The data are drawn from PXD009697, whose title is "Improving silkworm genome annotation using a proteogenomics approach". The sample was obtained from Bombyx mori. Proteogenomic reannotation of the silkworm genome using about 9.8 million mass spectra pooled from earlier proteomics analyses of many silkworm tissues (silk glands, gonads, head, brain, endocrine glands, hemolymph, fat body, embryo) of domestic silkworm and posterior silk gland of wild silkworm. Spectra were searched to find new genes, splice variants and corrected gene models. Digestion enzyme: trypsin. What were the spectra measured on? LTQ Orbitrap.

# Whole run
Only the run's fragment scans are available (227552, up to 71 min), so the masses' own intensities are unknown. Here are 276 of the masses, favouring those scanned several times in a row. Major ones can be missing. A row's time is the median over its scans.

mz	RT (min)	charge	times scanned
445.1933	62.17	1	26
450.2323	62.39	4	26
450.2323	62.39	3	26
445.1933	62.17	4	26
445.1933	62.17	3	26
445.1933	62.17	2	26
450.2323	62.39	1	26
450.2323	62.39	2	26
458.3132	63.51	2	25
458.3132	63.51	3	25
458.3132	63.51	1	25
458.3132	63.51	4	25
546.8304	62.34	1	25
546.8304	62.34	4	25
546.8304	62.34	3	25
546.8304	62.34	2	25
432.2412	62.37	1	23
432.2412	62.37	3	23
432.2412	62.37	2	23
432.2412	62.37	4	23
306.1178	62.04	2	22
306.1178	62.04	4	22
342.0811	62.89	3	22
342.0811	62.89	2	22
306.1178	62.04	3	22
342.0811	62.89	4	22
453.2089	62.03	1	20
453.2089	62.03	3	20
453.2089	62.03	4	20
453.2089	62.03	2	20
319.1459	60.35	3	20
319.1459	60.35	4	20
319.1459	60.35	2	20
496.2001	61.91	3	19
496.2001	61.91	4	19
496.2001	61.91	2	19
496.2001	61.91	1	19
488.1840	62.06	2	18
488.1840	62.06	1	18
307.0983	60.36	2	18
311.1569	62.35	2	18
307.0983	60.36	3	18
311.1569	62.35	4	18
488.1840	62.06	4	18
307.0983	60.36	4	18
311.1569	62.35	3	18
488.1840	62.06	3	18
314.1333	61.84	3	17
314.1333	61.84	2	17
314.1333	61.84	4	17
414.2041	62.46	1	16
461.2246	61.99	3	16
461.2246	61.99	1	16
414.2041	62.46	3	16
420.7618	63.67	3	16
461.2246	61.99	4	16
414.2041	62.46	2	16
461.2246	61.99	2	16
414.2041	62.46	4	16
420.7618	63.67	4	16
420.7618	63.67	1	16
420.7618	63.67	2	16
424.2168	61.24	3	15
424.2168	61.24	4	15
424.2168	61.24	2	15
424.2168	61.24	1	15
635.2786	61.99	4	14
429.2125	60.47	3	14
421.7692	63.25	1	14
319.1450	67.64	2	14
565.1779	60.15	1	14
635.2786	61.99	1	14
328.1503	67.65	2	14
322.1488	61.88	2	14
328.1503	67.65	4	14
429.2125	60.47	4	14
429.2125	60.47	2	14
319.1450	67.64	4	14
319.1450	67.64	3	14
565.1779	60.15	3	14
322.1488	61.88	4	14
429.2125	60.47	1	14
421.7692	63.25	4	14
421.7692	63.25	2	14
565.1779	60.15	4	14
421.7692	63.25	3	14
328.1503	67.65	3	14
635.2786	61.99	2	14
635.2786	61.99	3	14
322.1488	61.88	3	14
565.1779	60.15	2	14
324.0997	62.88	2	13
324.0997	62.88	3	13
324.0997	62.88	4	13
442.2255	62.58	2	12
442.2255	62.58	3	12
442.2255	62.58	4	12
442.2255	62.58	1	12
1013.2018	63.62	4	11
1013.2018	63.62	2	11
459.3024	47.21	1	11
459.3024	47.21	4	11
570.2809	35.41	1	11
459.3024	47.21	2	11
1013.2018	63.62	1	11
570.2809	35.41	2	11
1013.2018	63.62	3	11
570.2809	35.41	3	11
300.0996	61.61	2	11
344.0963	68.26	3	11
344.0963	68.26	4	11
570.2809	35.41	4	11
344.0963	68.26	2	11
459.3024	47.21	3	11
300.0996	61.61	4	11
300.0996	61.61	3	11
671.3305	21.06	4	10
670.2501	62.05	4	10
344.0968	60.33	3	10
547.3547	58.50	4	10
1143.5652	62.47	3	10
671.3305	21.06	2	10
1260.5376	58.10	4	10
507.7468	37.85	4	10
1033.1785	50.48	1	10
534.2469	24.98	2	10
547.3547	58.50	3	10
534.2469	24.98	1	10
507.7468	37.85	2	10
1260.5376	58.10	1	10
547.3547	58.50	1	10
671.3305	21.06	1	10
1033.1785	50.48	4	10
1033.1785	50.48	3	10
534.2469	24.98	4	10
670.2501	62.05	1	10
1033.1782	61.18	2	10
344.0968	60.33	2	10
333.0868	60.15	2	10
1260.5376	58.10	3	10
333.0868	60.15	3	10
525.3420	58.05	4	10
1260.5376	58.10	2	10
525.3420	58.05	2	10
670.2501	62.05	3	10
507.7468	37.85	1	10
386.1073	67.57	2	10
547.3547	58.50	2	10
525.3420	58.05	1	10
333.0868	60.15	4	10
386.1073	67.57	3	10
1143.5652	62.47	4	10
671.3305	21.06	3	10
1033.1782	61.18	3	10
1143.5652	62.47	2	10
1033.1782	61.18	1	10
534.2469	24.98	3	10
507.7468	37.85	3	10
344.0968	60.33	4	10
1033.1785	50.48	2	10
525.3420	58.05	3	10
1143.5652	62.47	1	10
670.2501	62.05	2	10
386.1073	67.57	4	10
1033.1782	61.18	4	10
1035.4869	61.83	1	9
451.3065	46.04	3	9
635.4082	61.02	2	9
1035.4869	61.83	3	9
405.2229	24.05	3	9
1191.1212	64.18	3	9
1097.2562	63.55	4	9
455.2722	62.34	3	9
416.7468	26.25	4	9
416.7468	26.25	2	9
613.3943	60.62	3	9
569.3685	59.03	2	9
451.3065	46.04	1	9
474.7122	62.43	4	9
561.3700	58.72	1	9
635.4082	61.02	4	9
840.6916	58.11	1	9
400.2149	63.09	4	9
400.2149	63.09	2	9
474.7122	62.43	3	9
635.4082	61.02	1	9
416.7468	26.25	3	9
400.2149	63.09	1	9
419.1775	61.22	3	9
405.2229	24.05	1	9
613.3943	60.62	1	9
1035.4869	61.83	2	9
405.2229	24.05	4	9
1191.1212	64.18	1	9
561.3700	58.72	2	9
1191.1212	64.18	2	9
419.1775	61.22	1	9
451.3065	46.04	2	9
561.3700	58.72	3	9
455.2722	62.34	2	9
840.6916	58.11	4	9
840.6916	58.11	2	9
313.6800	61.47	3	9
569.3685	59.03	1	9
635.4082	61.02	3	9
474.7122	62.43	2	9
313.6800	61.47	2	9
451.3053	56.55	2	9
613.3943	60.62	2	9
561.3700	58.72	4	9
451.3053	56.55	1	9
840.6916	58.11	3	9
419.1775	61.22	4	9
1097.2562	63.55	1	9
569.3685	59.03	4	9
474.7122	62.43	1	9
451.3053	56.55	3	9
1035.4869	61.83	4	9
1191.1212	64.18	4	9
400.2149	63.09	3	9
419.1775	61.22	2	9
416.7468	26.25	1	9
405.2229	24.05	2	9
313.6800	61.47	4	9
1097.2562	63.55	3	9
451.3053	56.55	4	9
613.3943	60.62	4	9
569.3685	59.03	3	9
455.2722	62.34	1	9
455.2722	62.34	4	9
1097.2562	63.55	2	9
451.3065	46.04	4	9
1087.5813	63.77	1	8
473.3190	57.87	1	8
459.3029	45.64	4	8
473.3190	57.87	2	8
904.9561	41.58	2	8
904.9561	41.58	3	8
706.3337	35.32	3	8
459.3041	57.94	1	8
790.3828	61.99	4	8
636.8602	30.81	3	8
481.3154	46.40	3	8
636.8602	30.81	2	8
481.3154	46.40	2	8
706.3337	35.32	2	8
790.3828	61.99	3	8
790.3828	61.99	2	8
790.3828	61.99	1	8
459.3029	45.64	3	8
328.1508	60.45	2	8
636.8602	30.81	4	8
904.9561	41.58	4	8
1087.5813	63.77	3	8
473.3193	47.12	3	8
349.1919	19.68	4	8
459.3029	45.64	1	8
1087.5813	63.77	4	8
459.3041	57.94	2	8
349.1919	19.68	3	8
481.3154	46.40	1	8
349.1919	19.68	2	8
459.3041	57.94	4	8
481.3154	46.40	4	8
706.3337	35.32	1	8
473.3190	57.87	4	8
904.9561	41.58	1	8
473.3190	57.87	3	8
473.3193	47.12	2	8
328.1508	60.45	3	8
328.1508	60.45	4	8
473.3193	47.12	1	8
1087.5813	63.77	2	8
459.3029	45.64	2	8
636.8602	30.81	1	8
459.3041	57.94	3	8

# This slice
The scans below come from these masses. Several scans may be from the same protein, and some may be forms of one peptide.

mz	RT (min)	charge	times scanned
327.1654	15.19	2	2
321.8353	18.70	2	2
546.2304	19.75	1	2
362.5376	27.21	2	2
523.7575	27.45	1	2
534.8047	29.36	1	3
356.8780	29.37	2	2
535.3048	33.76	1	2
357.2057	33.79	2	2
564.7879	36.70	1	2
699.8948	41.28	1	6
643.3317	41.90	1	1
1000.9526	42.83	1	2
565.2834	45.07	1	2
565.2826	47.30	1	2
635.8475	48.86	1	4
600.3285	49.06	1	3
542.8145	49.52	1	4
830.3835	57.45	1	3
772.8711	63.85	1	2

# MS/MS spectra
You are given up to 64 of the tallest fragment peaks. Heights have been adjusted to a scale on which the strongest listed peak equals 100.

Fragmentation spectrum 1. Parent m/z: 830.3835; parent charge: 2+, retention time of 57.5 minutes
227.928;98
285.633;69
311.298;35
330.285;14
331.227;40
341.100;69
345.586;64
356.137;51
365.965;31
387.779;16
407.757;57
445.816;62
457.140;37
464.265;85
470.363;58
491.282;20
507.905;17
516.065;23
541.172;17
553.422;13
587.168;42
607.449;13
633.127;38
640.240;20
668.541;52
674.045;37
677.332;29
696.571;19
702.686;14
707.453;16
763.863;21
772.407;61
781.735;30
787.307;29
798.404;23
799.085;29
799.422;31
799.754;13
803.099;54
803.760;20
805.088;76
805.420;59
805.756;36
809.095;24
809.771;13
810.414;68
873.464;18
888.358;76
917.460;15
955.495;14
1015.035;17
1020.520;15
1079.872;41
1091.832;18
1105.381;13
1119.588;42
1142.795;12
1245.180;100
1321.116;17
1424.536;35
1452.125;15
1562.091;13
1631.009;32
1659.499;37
Peptide call: ITTDELVTFVDEYD, probability 80%
Marked peaks:
541.172,y4
640.240,y5
772.407,b7
787.307,y6
873.464,b8
888.358,y7
1020.520,b9
1119.588,b10

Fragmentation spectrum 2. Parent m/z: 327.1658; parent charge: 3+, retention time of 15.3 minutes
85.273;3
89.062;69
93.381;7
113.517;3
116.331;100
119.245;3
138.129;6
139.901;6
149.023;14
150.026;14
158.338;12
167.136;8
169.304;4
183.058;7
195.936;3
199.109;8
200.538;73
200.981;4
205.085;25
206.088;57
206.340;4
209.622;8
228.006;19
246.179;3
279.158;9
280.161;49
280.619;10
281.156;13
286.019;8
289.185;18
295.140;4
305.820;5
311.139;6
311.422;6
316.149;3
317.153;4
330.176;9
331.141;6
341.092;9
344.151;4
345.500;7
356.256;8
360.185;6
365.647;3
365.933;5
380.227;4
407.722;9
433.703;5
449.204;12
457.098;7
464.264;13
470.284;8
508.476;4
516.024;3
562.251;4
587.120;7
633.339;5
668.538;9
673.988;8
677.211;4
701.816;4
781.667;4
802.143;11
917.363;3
Peptide call: unknown

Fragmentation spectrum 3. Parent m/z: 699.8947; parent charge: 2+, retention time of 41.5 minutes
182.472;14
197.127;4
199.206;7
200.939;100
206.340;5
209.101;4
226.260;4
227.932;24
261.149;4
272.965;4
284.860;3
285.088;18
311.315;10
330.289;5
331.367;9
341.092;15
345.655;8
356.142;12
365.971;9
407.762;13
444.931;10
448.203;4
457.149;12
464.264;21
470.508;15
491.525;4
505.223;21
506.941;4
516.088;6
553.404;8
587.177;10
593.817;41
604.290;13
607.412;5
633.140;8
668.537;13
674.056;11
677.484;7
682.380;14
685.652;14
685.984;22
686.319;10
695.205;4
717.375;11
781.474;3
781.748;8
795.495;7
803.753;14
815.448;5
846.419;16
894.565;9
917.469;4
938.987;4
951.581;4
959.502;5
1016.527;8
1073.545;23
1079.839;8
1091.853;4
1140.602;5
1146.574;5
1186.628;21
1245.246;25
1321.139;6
Peptide call: LVLGGLEIVGDDAK, probability 99%
Marked peaks:
448.203,y4
505.223,y5
593.817,y12(2+)
604.290,y6
717.375,y7
795.495,b8
846.419,y8
894.565,b9
951.581,b10
959.502,y9
1016.527,y10
1073.545,y11
1186.628,y12

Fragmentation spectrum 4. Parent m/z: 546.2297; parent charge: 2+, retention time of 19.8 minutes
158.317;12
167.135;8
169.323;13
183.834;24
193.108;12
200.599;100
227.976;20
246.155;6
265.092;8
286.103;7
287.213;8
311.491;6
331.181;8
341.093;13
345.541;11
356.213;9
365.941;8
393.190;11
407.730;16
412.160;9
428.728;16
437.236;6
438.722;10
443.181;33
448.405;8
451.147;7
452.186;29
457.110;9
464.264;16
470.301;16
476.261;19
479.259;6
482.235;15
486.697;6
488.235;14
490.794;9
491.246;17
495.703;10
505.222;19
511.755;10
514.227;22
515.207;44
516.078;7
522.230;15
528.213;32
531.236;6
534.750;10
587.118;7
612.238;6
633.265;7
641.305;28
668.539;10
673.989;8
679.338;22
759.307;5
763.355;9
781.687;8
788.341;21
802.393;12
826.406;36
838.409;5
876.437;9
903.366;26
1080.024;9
Peptide call: TSDM[+15.9949]TFM[+15.9949]AR, probability 99%
Marked peaks:
246.155,y2
286.103,b3-18
393.190,y3
443.181,y7-18(2+)
451.147,b4
452.186,y7(2+)
476.261,y4-64
486.697,y8-18(2+)
495.703,y8(2+)
514.227,p-64(2+)
641.305,y5
788.341,y6
903.366,y7

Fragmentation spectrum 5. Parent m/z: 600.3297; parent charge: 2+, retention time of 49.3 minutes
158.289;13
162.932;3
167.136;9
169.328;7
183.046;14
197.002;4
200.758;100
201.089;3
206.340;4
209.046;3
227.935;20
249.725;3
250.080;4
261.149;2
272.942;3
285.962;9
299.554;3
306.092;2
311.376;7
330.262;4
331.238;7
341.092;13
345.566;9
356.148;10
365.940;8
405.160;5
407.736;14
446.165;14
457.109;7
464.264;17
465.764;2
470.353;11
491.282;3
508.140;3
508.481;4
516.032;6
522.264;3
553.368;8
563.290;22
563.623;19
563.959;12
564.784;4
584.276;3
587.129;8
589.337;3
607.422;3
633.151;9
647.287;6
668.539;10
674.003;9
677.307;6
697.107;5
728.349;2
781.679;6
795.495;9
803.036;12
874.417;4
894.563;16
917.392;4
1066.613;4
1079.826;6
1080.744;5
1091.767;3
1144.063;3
Relative to scan 3, this peptide measures about 199.13 Da lighter. Shared peaks include that scan's b8 and b9. Moved by the same mass: scan 3's y5 to 306.092 (y3 here), y6 to 405.160 (y4 here), y8 to 647.287 (y6 here), y11 to 874.417 (y9 here).
Peptide call: LVLGGLEIVGDD, probability 70%
Marked peaks:
306.092,y3
405.160,y4
553.368,b6
647.287,y6
795.495,b8
874.417,y9
894.563,b9
1066.613,b11

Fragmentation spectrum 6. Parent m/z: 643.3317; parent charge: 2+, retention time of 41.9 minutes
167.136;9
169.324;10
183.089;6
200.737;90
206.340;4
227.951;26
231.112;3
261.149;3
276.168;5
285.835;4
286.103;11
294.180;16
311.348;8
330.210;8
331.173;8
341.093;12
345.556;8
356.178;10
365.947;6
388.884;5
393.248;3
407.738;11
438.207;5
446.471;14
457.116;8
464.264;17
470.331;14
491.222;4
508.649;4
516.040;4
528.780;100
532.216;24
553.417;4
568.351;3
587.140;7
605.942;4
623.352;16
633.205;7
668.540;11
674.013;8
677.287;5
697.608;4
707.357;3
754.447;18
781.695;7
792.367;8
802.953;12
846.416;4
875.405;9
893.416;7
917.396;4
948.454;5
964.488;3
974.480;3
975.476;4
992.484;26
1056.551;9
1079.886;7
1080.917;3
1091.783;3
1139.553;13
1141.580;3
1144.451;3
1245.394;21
Peptide call: RVC[+58.0055]N[+0.9840]IFTVFK, probability 70%
Marked peaks:
276.168,y2-18
294.180,y2
393.248,y3
438.207,b7-18(2+)
532.216,b4
623.352,y5-18
754.447,y6
792.367,b6
875.405,b7-18
893.416,b7
964.488,a8
974.480,b8-18
975.476,b8-18+i
992.484,b8
1139.553,b9

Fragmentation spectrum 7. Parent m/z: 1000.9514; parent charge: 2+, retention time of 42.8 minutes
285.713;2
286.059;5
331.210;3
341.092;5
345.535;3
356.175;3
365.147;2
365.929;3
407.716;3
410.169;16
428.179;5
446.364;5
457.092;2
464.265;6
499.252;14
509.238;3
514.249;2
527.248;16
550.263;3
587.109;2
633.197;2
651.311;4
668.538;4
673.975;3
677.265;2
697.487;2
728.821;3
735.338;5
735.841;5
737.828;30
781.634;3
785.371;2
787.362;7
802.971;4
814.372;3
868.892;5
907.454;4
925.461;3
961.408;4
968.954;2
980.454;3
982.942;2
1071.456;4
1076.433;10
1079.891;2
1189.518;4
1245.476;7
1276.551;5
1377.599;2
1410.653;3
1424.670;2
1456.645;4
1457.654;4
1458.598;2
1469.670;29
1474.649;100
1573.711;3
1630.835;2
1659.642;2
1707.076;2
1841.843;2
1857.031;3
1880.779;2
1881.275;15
Peptide call: YTYVPTSLDM[+15.9949]YTTC[+58.0055]LR, probability 90%
Marked peaks:
410.169,b3-18
428.179,b3
499.252,a4
509.238,b4-18
514.249,int. PTSLD
527.248,b4
550.263,y4
651.311,y5
728.821,y12-18(2+)
737.828,y12(2+)
787.362,y13(2+)
814.372,y6
868.892,y14(2+)
907.454,b8-18
925.461,b8
961.408,y7
968.954,p-64(2+)
1076.433,y8
1189.518,y9
1276.551,y10
1377.599,y11
1410.653,y12-64
1456.645,y12-18
1457.654,y12-18+i
1474.649,y12
1573.711,y13

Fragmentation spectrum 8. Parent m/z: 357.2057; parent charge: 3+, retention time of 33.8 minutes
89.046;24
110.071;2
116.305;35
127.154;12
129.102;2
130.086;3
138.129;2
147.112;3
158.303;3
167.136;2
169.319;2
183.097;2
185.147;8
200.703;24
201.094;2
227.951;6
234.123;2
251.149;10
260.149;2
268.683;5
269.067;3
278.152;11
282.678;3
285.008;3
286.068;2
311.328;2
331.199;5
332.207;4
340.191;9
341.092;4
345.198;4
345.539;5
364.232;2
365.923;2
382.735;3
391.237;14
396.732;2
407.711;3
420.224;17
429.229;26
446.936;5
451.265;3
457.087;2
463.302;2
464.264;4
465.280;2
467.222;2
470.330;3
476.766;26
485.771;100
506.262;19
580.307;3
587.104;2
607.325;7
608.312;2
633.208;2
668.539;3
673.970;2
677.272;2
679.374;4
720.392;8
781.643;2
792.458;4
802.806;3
Peptide call: VIHLTN[+0.9840]LMK, probability 99%
Marked peaks:
110.071,imm H
129.102,y1-18
130.086,y1-17
147.112,y1
251.149,int. IH
278.152,y2
282.678,b5(2+)
332.207,b3-18
340.191,b6(2+)
364.232,int. IHL
391.237,y3
396.732,b7(2+)
420.224,y7-18(2+)
429.229,y7(2+)
463.302,b4
465.280,int. IHLT
467.222,int. HLTN[+0.9840]
476.766,y8-18(2+)
485.771,y8(2+)
506.262,y4
679.374,b6
720.392,y6
792.458,b7

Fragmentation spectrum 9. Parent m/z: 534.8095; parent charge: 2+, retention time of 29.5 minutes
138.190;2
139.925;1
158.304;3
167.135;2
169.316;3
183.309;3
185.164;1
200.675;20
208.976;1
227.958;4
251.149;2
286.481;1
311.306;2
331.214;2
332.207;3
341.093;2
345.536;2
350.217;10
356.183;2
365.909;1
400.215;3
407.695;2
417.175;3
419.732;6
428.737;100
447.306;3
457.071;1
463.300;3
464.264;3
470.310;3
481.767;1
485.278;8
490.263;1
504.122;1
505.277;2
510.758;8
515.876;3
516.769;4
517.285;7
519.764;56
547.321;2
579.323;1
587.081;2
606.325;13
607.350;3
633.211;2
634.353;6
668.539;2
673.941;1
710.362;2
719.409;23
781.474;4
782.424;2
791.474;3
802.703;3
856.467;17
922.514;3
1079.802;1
Compared with scan 8, the neutral mass is about 0.99 Da lighter. The peaks in common include that scan's b4. Shifted by that mass, divided by the ion's charge: that scan's b7 to 791.474, y4 to 505.277, y6 to 719.409, y7(2+) to 428.737, y8(2+) to 485.278.
Peptide call: VIHLTNLMK, probability 90%
Marked peaks:
185.164,a2
251.149,int. IH
332.207,b3-18
350.217,b3
419.732,y7-18(2+)
428.737,y7(2+)
463.300,b4
485.278,y8(2+)
505.277,y4
606.325,y5
719.409,y6
791.474,b7
856.467,y7
922.514,b8

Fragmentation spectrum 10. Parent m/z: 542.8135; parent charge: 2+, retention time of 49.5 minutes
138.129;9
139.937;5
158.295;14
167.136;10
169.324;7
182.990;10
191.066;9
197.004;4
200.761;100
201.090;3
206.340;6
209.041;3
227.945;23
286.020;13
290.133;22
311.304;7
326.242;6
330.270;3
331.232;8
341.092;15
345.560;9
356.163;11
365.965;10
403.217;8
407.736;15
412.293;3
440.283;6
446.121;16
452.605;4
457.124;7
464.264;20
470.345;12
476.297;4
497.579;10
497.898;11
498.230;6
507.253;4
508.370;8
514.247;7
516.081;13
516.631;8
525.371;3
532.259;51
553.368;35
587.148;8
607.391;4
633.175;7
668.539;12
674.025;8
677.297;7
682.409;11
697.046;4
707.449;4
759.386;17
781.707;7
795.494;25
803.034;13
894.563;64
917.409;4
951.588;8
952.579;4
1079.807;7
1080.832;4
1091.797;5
Relative to scan 3, this peptide measures about 314.16 Da lighter. The peaks in common include that scan's b8, b9 and b10. Moved by the same mass: scan 3's y5 to 191.066 (y2 here), y6 to 290.133 (y3 here), y7 to 403.217 (y4 here), y8 to 532.259 (y5 here), y11 to 759.386 (y8 here).
Peptide call: LVLGGLEIVGD, probability 99%
Marked peaks:
191.066,y2
290.133,y3
326.242,b3
403.217,y4
412.293,a5
440.283,b5
514.247,y5-18
525.371,a6
532.259,y5
553.368,b6
682.409,b7
759.386,y8
795.494,b8
894.563,b9
951.588,b10

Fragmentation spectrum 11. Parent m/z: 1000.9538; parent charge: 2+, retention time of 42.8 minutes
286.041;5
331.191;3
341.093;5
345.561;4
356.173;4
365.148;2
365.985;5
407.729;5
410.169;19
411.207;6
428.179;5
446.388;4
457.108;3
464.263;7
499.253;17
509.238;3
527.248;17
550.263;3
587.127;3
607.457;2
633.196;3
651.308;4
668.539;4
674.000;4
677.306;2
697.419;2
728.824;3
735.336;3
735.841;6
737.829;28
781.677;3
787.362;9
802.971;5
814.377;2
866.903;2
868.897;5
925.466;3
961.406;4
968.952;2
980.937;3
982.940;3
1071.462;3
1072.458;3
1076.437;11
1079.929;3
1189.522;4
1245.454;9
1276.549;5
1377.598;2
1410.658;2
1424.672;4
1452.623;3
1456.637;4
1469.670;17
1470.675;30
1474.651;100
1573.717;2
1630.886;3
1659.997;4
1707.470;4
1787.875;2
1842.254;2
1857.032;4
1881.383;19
Same precursor as scan 7 and at about the same time. Recurring here: scan 7's y9, y10, y11, y12, y12(2+), y13, y13(2+) and y14(2+).
Peptide call: YTYVPTSLDM[+15.9949]YTTC[+58.0055]LR, probability 90%
Marked peaks:
410.169,b3-18
428.179,b3
499.253,a4
509.238,b4-18
527.248,b4
550.263,y4
651.308,y5
728.824,y12-18(2+)
737.829,y12(2+)
787.362,y13(2+)
814.377,y6
868.897,y14(2+)
925.466,b8
961.406,y7
968.952,p-64(2+)
1076.437,y8
1189.522,y9
1276.549,y10
1377.598,y11
1410.658,y12-64
1456.637,y12-18
1474.651,y12
1573.717,y13

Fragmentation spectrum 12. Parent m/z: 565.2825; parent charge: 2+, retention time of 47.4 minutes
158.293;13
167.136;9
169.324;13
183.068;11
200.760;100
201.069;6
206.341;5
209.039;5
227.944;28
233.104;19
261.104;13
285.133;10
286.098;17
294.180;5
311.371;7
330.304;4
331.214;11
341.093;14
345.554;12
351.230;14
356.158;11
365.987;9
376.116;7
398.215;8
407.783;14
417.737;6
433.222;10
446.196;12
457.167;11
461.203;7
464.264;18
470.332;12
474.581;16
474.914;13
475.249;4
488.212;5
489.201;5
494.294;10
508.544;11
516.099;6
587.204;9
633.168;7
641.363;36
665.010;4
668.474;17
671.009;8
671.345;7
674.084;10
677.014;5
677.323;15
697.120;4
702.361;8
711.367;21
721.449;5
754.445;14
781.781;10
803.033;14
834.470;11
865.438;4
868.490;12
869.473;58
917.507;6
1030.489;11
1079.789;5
Peptide call: VC[+58.0055]N[+0.9840]IFTVFK, probability 90%
Marked peaks:
294.180,y2
376.116,b3
461.203,a4
489.201,b4
494.294,y4
641.363,y5
754.445,y6
869.473,y7
1030.489,y8

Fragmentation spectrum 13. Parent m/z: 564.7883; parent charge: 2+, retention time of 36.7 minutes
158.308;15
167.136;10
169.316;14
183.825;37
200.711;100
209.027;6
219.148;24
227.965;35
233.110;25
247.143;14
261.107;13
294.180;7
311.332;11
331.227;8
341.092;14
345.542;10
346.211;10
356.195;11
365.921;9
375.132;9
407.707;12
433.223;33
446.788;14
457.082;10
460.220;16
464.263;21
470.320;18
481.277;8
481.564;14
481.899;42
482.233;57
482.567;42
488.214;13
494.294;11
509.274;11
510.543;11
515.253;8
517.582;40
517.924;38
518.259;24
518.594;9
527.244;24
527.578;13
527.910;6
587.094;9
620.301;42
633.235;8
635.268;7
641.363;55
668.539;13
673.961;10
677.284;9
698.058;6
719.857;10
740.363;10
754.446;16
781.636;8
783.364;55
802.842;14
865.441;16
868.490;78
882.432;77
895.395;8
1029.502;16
Against scan 12, this peptide measures about 0.99 Da lighter. Recurring here: scan 12's y2, y4, y5 and y6. Moved by the same mass: that scan's b3 to 375.132, b4 to 488.214, y7 to 868.490, y8 to 1029.502.
Peptide call: VC[+58.0055]NIFTVFK, probability 90%
Marked peaks:
294.180,y2
375.132,b3
460.220,a4
488.214,b4
494.294,y4
515.253,y8(2+)
641.363,y5
754.446,y6
868.490,y7
1029.502,y8

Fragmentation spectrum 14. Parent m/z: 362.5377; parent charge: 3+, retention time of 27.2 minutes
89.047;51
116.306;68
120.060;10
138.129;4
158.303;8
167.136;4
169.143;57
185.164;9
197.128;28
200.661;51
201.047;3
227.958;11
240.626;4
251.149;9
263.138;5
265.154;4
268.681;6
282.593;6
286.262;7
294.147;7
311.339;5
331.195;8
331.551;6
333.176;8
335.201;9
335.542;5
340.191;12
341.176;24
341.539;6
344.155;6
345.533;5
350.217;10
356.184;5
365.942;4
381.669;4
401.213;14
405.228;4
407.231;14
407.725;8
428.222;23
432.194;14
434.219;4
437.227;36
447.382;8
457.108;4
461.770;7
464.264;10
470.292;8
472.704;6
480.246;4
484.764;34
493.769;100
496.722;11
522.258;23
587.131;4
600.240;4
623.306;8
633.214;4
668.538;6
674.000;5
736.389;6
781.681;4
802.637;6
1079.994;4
Compared with scan 8, this peptide measures about 16.00 Da heavier. The peaks in common include that scan's b6(2+). Shifted by that mass, divided by the ion's charge: that scan's y2 to 294.147, y3 to 407.231, y4 to 522.258, y6 to 736.389, y7(2+) to 437.227.
Peptide call: VIHLTN[+0.9840]LM[+15.9949]K, probability 99%
Marked peaks:
185.164,a2
294.147,y2
340.191,b6(2+)
350.217,b3
405.228,y7-64(2+)
407.231,y3
428.222,y7-18(2+)
437.227,y7(2+)
461.770,y8-64(2+)
484.764,y8-18(2+)
493.769,y8(2+)
522.258,y4
623.306,y5
736.389,y6

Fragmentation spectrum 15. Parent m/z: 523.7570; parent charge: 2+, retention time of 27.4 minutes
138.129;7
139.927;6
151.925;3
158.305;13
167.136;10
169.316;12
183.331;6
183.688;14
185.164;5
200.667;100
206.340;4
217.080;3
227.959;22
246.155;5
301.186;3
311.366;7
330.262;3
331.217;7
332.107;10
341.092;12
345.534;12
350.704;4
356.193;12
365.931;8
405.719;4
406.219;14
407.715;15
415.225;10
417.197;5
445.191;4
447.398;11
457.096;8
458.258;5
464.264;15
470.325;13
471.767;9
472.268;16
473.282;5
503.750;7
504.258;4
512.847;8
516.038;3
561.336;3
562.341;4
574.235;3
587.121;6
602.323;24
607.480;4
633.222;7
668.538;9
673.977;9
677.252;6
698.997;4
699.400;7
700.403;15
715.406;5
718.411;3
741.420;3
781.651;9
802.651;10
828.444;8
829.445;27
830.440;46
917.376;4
Peptide call: SEDIENLAR, probability 99%
Marked peaks:
217.080,b2
246.155,y2
332.107,b3
417.197,a4
445.191,b4
473.282,y4
574.235,b5
602.323,y5
715.406,y6
830.440,y7

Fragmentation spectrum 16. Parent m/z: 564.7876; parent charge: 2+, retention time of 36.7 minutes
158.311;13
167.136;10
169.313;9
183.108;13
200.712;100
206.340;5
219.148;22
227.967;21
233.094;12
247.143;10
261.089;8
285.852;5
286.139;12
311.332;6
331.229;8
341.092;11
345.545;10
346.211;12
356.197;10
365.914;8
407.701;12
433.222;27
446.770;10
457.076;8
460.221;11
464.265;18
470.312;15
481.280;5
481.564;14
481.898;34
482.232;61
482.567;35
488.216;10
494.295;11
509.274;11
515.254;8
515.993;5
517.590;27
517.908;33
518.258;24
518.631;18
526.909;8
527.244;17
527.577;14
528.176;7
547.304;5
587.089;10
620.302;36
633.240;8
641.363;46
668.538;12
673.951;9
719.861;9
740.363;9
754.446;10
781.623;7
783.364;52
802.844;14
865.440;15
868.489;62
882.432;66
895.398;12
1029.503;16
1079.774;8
Same precursor as scan 13 and at about the same time. Recurring here: that scan's b4, y4, y5, y6, y7, y8 and y8(2+).
Peptide call: VC[+58.0055]NIFTVFK, probability 90%
Marked peaks:
233.094,a2
261.089,b2
460.221,a4
488.216,b4
494.295,y4
515.254,y8(2+)
641.363,y5
754.446,y6
868.489,y7
1029.503,y8

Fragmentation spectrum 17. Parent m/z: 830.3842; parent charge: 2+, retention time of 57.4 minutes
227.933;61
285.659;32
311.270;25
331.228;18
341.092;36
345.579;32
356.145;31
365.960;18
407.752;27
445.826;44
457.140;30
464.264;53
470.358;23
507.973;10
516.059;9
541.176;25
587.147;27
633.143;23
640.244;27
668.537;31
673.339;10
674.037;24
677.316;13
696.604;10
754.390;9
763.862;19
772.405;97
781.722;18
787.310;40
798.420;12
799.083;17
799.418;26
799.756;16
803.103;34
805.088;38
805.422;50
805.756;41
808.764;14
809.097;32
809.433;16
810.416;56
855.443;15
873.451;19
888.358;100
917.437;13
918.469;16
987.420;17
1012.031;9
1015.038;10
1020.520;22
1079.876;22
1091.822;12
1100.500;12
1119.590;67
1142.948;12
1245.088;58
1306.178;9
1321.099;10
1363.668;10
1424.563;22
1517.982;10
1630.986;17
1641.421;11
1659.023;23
Peptide call: ITTDELVTFVDEYD, probability 99%
Marked peaks:
541.176,y4
640.244,y5
673.339,b6
754.390,b7-18
772.405,b7
787.310,y6
855.443,b8-18
873.451,b8
888.358,y7
987.420,y8
1020.520,b9
1100.500,y9
1119.590,b10
1363.668,b12

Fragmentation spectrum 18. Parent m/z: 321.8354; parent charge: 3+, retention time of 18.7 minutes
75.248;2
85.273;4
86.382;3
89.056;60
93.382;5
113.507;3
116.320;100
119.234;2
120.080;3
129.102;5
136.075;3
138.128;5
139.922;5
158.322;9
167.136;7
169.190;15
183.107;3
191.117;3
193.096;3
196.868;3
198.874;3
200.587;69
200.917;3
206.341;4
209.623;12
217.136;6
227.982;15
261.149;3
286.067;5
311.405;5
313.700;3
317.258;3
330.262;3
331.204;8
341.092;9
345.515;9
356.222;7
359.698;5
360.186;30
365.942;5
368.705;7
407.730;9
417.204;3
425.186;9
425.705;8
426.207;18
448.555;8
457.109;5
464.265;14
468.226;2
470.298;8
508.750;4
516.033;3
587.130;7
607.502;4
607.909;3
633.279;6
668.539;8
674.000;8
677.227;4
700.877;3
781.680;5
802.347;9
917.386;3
Peptide call: unknown

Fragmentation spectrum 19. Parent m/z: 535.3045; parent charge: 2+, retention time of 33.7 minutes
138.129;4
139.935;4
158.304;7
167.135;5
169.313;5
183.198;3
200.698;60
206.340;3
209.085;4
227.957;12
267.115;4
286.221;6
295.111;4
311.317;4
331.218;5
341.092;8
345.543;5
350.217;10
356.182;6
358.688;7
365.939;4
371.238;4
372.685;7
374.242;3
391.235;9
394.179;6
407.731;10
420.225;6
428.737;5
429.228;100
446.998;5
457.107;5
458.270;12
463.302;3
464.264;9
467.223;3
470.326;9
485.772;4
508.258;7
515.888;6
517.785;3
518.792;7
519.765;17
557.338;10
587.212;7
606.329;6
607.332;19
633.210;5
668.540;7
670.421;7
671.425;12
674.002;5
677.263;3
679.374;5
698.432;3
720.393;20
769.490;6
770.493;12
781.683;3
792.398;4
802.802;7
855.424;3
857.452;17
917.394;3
Same neutral mass as scan 8, at another charge and at about the same time. Recurring here: scan 8's b4, b6, y3, y6, y7(2+) and y8(2+).
Peptide call: VIHLTN[+0.9840]LMK, probability 95%
Marked peaks:
350.217,b3
391.235,y3
420.225,y7-18(2+)
429.228,y7(2+)
463.302,b4
467.223,int. HLTN[+0.9840]
485.772,y8(2+)
679.374,b6
720.393,y6
857.452,y7

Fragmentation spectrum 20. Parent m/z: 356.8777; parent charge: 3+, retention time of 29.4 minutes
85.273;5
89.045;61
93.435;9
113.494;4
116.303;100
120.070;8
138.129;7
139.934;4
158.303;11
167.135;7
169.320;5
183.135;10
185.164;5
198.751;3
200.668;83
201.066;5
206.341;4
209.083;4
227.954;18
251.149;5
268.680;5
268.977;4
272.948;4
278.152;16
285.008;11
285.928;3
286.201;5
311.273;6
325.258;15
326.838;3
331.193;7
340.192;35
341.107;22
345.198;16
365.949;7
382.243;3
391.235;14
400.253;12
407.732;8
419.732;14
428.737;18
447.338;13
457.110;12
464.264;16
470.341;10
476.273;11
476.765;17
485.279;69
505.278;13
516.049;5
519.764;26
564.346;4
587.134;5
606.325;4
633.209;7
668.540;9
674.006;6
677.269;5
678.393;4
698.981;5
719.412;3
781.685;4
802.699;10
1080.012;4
Same neutral mass as scan 9, at another charge and at about the same time. Shared peaks include that scan's y4, y5, y6, y7(2+) and y8(2+).
Peptide call: VIHLTNLMK, probability 99%
Marked peaks:
185.164,a2
278.152,y2
391.235,y3
419.732,y7-18(2+)
428.737,y7(2+)
476.273,y8-18(2+)
476.765,y8-17(2+)
485.279,y8(2+)
505.278,y4
564.346,b5
606.325,y5
678.393,b6
719.412,y6

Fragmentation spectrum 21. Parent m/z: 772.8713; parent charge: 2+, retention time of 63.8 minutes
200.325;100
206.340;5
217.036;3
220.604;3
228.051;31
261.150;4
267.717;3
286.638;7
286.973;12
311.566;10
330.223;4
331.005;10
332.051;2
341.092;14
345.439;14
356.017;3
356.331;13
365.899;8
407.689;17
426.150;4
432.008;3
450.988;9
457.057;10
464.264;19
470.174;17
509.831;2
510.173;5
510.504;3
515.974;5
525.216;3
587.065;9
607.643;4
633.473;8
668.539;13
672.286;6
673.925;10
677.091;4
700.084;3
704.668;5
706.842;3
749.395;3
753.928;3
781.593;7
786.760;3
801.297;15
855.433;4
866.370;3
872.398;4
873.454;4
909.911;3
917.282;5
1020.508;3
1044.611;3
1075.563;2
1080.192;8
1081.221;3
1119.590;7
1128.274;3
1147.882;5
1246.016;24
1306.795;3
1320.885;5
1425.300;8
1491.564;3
Compared with scan 17, the neutral mass is about 115.03 Da lighter. Recurring here: scan 17's b8 and b10. Moved by the same mass: that scan's y4 to 426.150 (y3 here), y5 to 525.216 (y4 here), y6 to 672.286 (y5 here), y8 to 872.398 (y7 here).
Peptide call: ITTDELVTFVDEY, probability 75%
Marked peaks:
426.150,y3
525.216,y4
672.286,y5
872.398,y7
873.454,b8
1119.590,b10

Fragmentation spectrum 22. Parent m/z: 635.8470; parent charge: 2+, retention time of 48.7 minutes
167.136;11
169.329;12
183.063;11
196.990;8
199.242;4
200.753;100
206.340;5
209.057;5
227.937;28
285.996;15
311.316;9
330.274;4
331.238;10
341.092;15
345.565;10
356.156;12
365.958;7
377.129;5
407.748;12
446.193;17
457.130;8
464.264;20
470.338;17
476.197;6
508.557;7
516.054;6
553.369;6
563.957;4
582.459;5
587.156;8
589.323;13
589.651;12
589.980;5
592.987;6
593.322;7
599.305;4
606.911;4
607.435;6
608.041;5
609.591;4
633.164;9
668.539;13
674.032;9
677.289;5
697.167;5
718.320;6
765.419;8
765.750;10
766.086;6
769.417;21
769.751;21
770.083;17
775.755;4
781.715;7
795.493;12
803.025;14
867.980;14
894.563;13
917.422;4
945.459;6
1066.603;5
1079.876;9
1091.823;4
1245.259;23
Compared with scan 3, the neutral mass is about 128.10 Da lighter. Recurring here: scan 3's b8 and b9. Shifted by that mass: that scan's y5 to 377.129 (y4 here), y6 to 476.197 (y5 here), y8 to 718.320 (y7 here).
Peptide call: LVLGGLEIVGDDA, probability 85%
Marked peaks:
377.129,y4
476.197,y5
553.369,b6
718.320,y7
795.493,b8
894.563,b9
1066.603,b11

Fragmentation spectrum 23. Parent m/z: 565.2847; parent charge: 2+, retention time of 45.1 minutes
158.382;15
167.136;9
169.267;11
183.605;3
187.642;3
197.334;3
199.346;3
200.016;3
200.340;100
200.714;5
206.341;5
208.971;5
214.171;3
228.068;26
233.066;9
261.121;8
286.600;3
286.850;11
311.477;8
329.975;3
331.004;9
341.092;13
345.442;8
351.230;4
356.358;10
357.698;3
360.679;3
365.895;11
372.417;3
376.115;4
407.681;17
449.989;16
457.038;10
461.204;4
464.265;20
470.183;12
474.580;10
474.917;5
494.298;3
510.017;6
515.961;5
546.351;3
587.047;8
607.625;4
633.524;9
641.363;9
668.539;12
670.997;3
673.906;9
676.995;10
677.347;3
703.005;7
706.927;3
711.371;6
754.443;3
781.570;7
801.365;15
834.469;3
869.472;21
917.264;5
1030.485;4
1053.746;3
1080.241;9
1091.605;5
Same precursor as scan 12, but 2 min earlier. The peaks in common include scan 12's b3, y4, y5, y6, y7 and y8.
Peptide call: VC[+58.0055]N[+0.9840]IFTVFK, probability 75%
Marked peaks:
376.115,b3
494.298,y4
641.363,y5
754.443,y6
869.472,y7
1030.485,y8

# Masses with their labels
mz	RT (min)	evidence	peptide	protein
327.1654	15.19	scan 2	unassigned	-
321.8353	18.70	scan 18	unassigned	-
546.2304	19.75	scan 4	TSDM[+15.9949]TFM[+15.9949]AR	SP1
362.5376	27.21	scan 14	VIHLTN[+0.9840]LM[+15.9949]K	SP1
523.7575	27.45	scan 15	SEDIENLAR	SP1
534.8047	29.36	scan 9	VIHLTNLMK	SP1
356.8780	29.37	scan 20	VIHLTNLMK	SP1
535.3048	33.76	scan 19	VIHLTN[+0.9840]LMK	SP1
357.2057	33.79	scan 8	VIHLTN[+0.9840]LMK	SP1
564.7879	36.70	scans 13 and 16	VC[+58.0055]NIFTVFK	SP1
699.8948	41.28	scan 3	LVLGGLEIVGDDAK	SP1
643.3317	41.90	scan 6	RVC[+58.0055]N[+0.9840]IFTVFK (uncertain)	SP1, if the peptide is right
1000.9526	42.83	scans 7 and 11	YTYVPTSLDM[+15.9949]YTTC[+58.0055]LR	SP1
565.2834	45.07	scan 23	VC[+58.0055]N[+0.9840]IFTVFK (uncertain)	SP1, if the peptide is right
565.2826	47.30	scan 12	VC[+58.0055]N[+0.9840]IFTVFK	SP1
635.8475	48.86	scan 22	LVLGGLEIVGDDA	SP1
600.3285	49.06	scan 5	LVLGGLEIVGDD (uncertain)	SP1, if the peptide is right
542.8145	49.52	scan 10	LVLGGLEIVGD	SP1
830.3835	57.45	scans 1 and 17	ITTDELVTFVDEYD	SP1
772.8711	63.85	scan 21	ITTDELVTFVDEY (uncertain)	SP1, if the peptide is right

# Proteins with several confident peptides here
- Scans 3, 4, 7, 8, 9, 10, 11, 12, 13, 14, 15, 16, 17, 19, 20 and 22: 9 peptides of Sex-specific storage-protein 1 (SP1, P09179). These scans cover residues 366-397, 410-425, 436-444, 465-478 and 496-504 of its 747 residues. Scans 1, 5, 6, 21 and 23 may belong here too.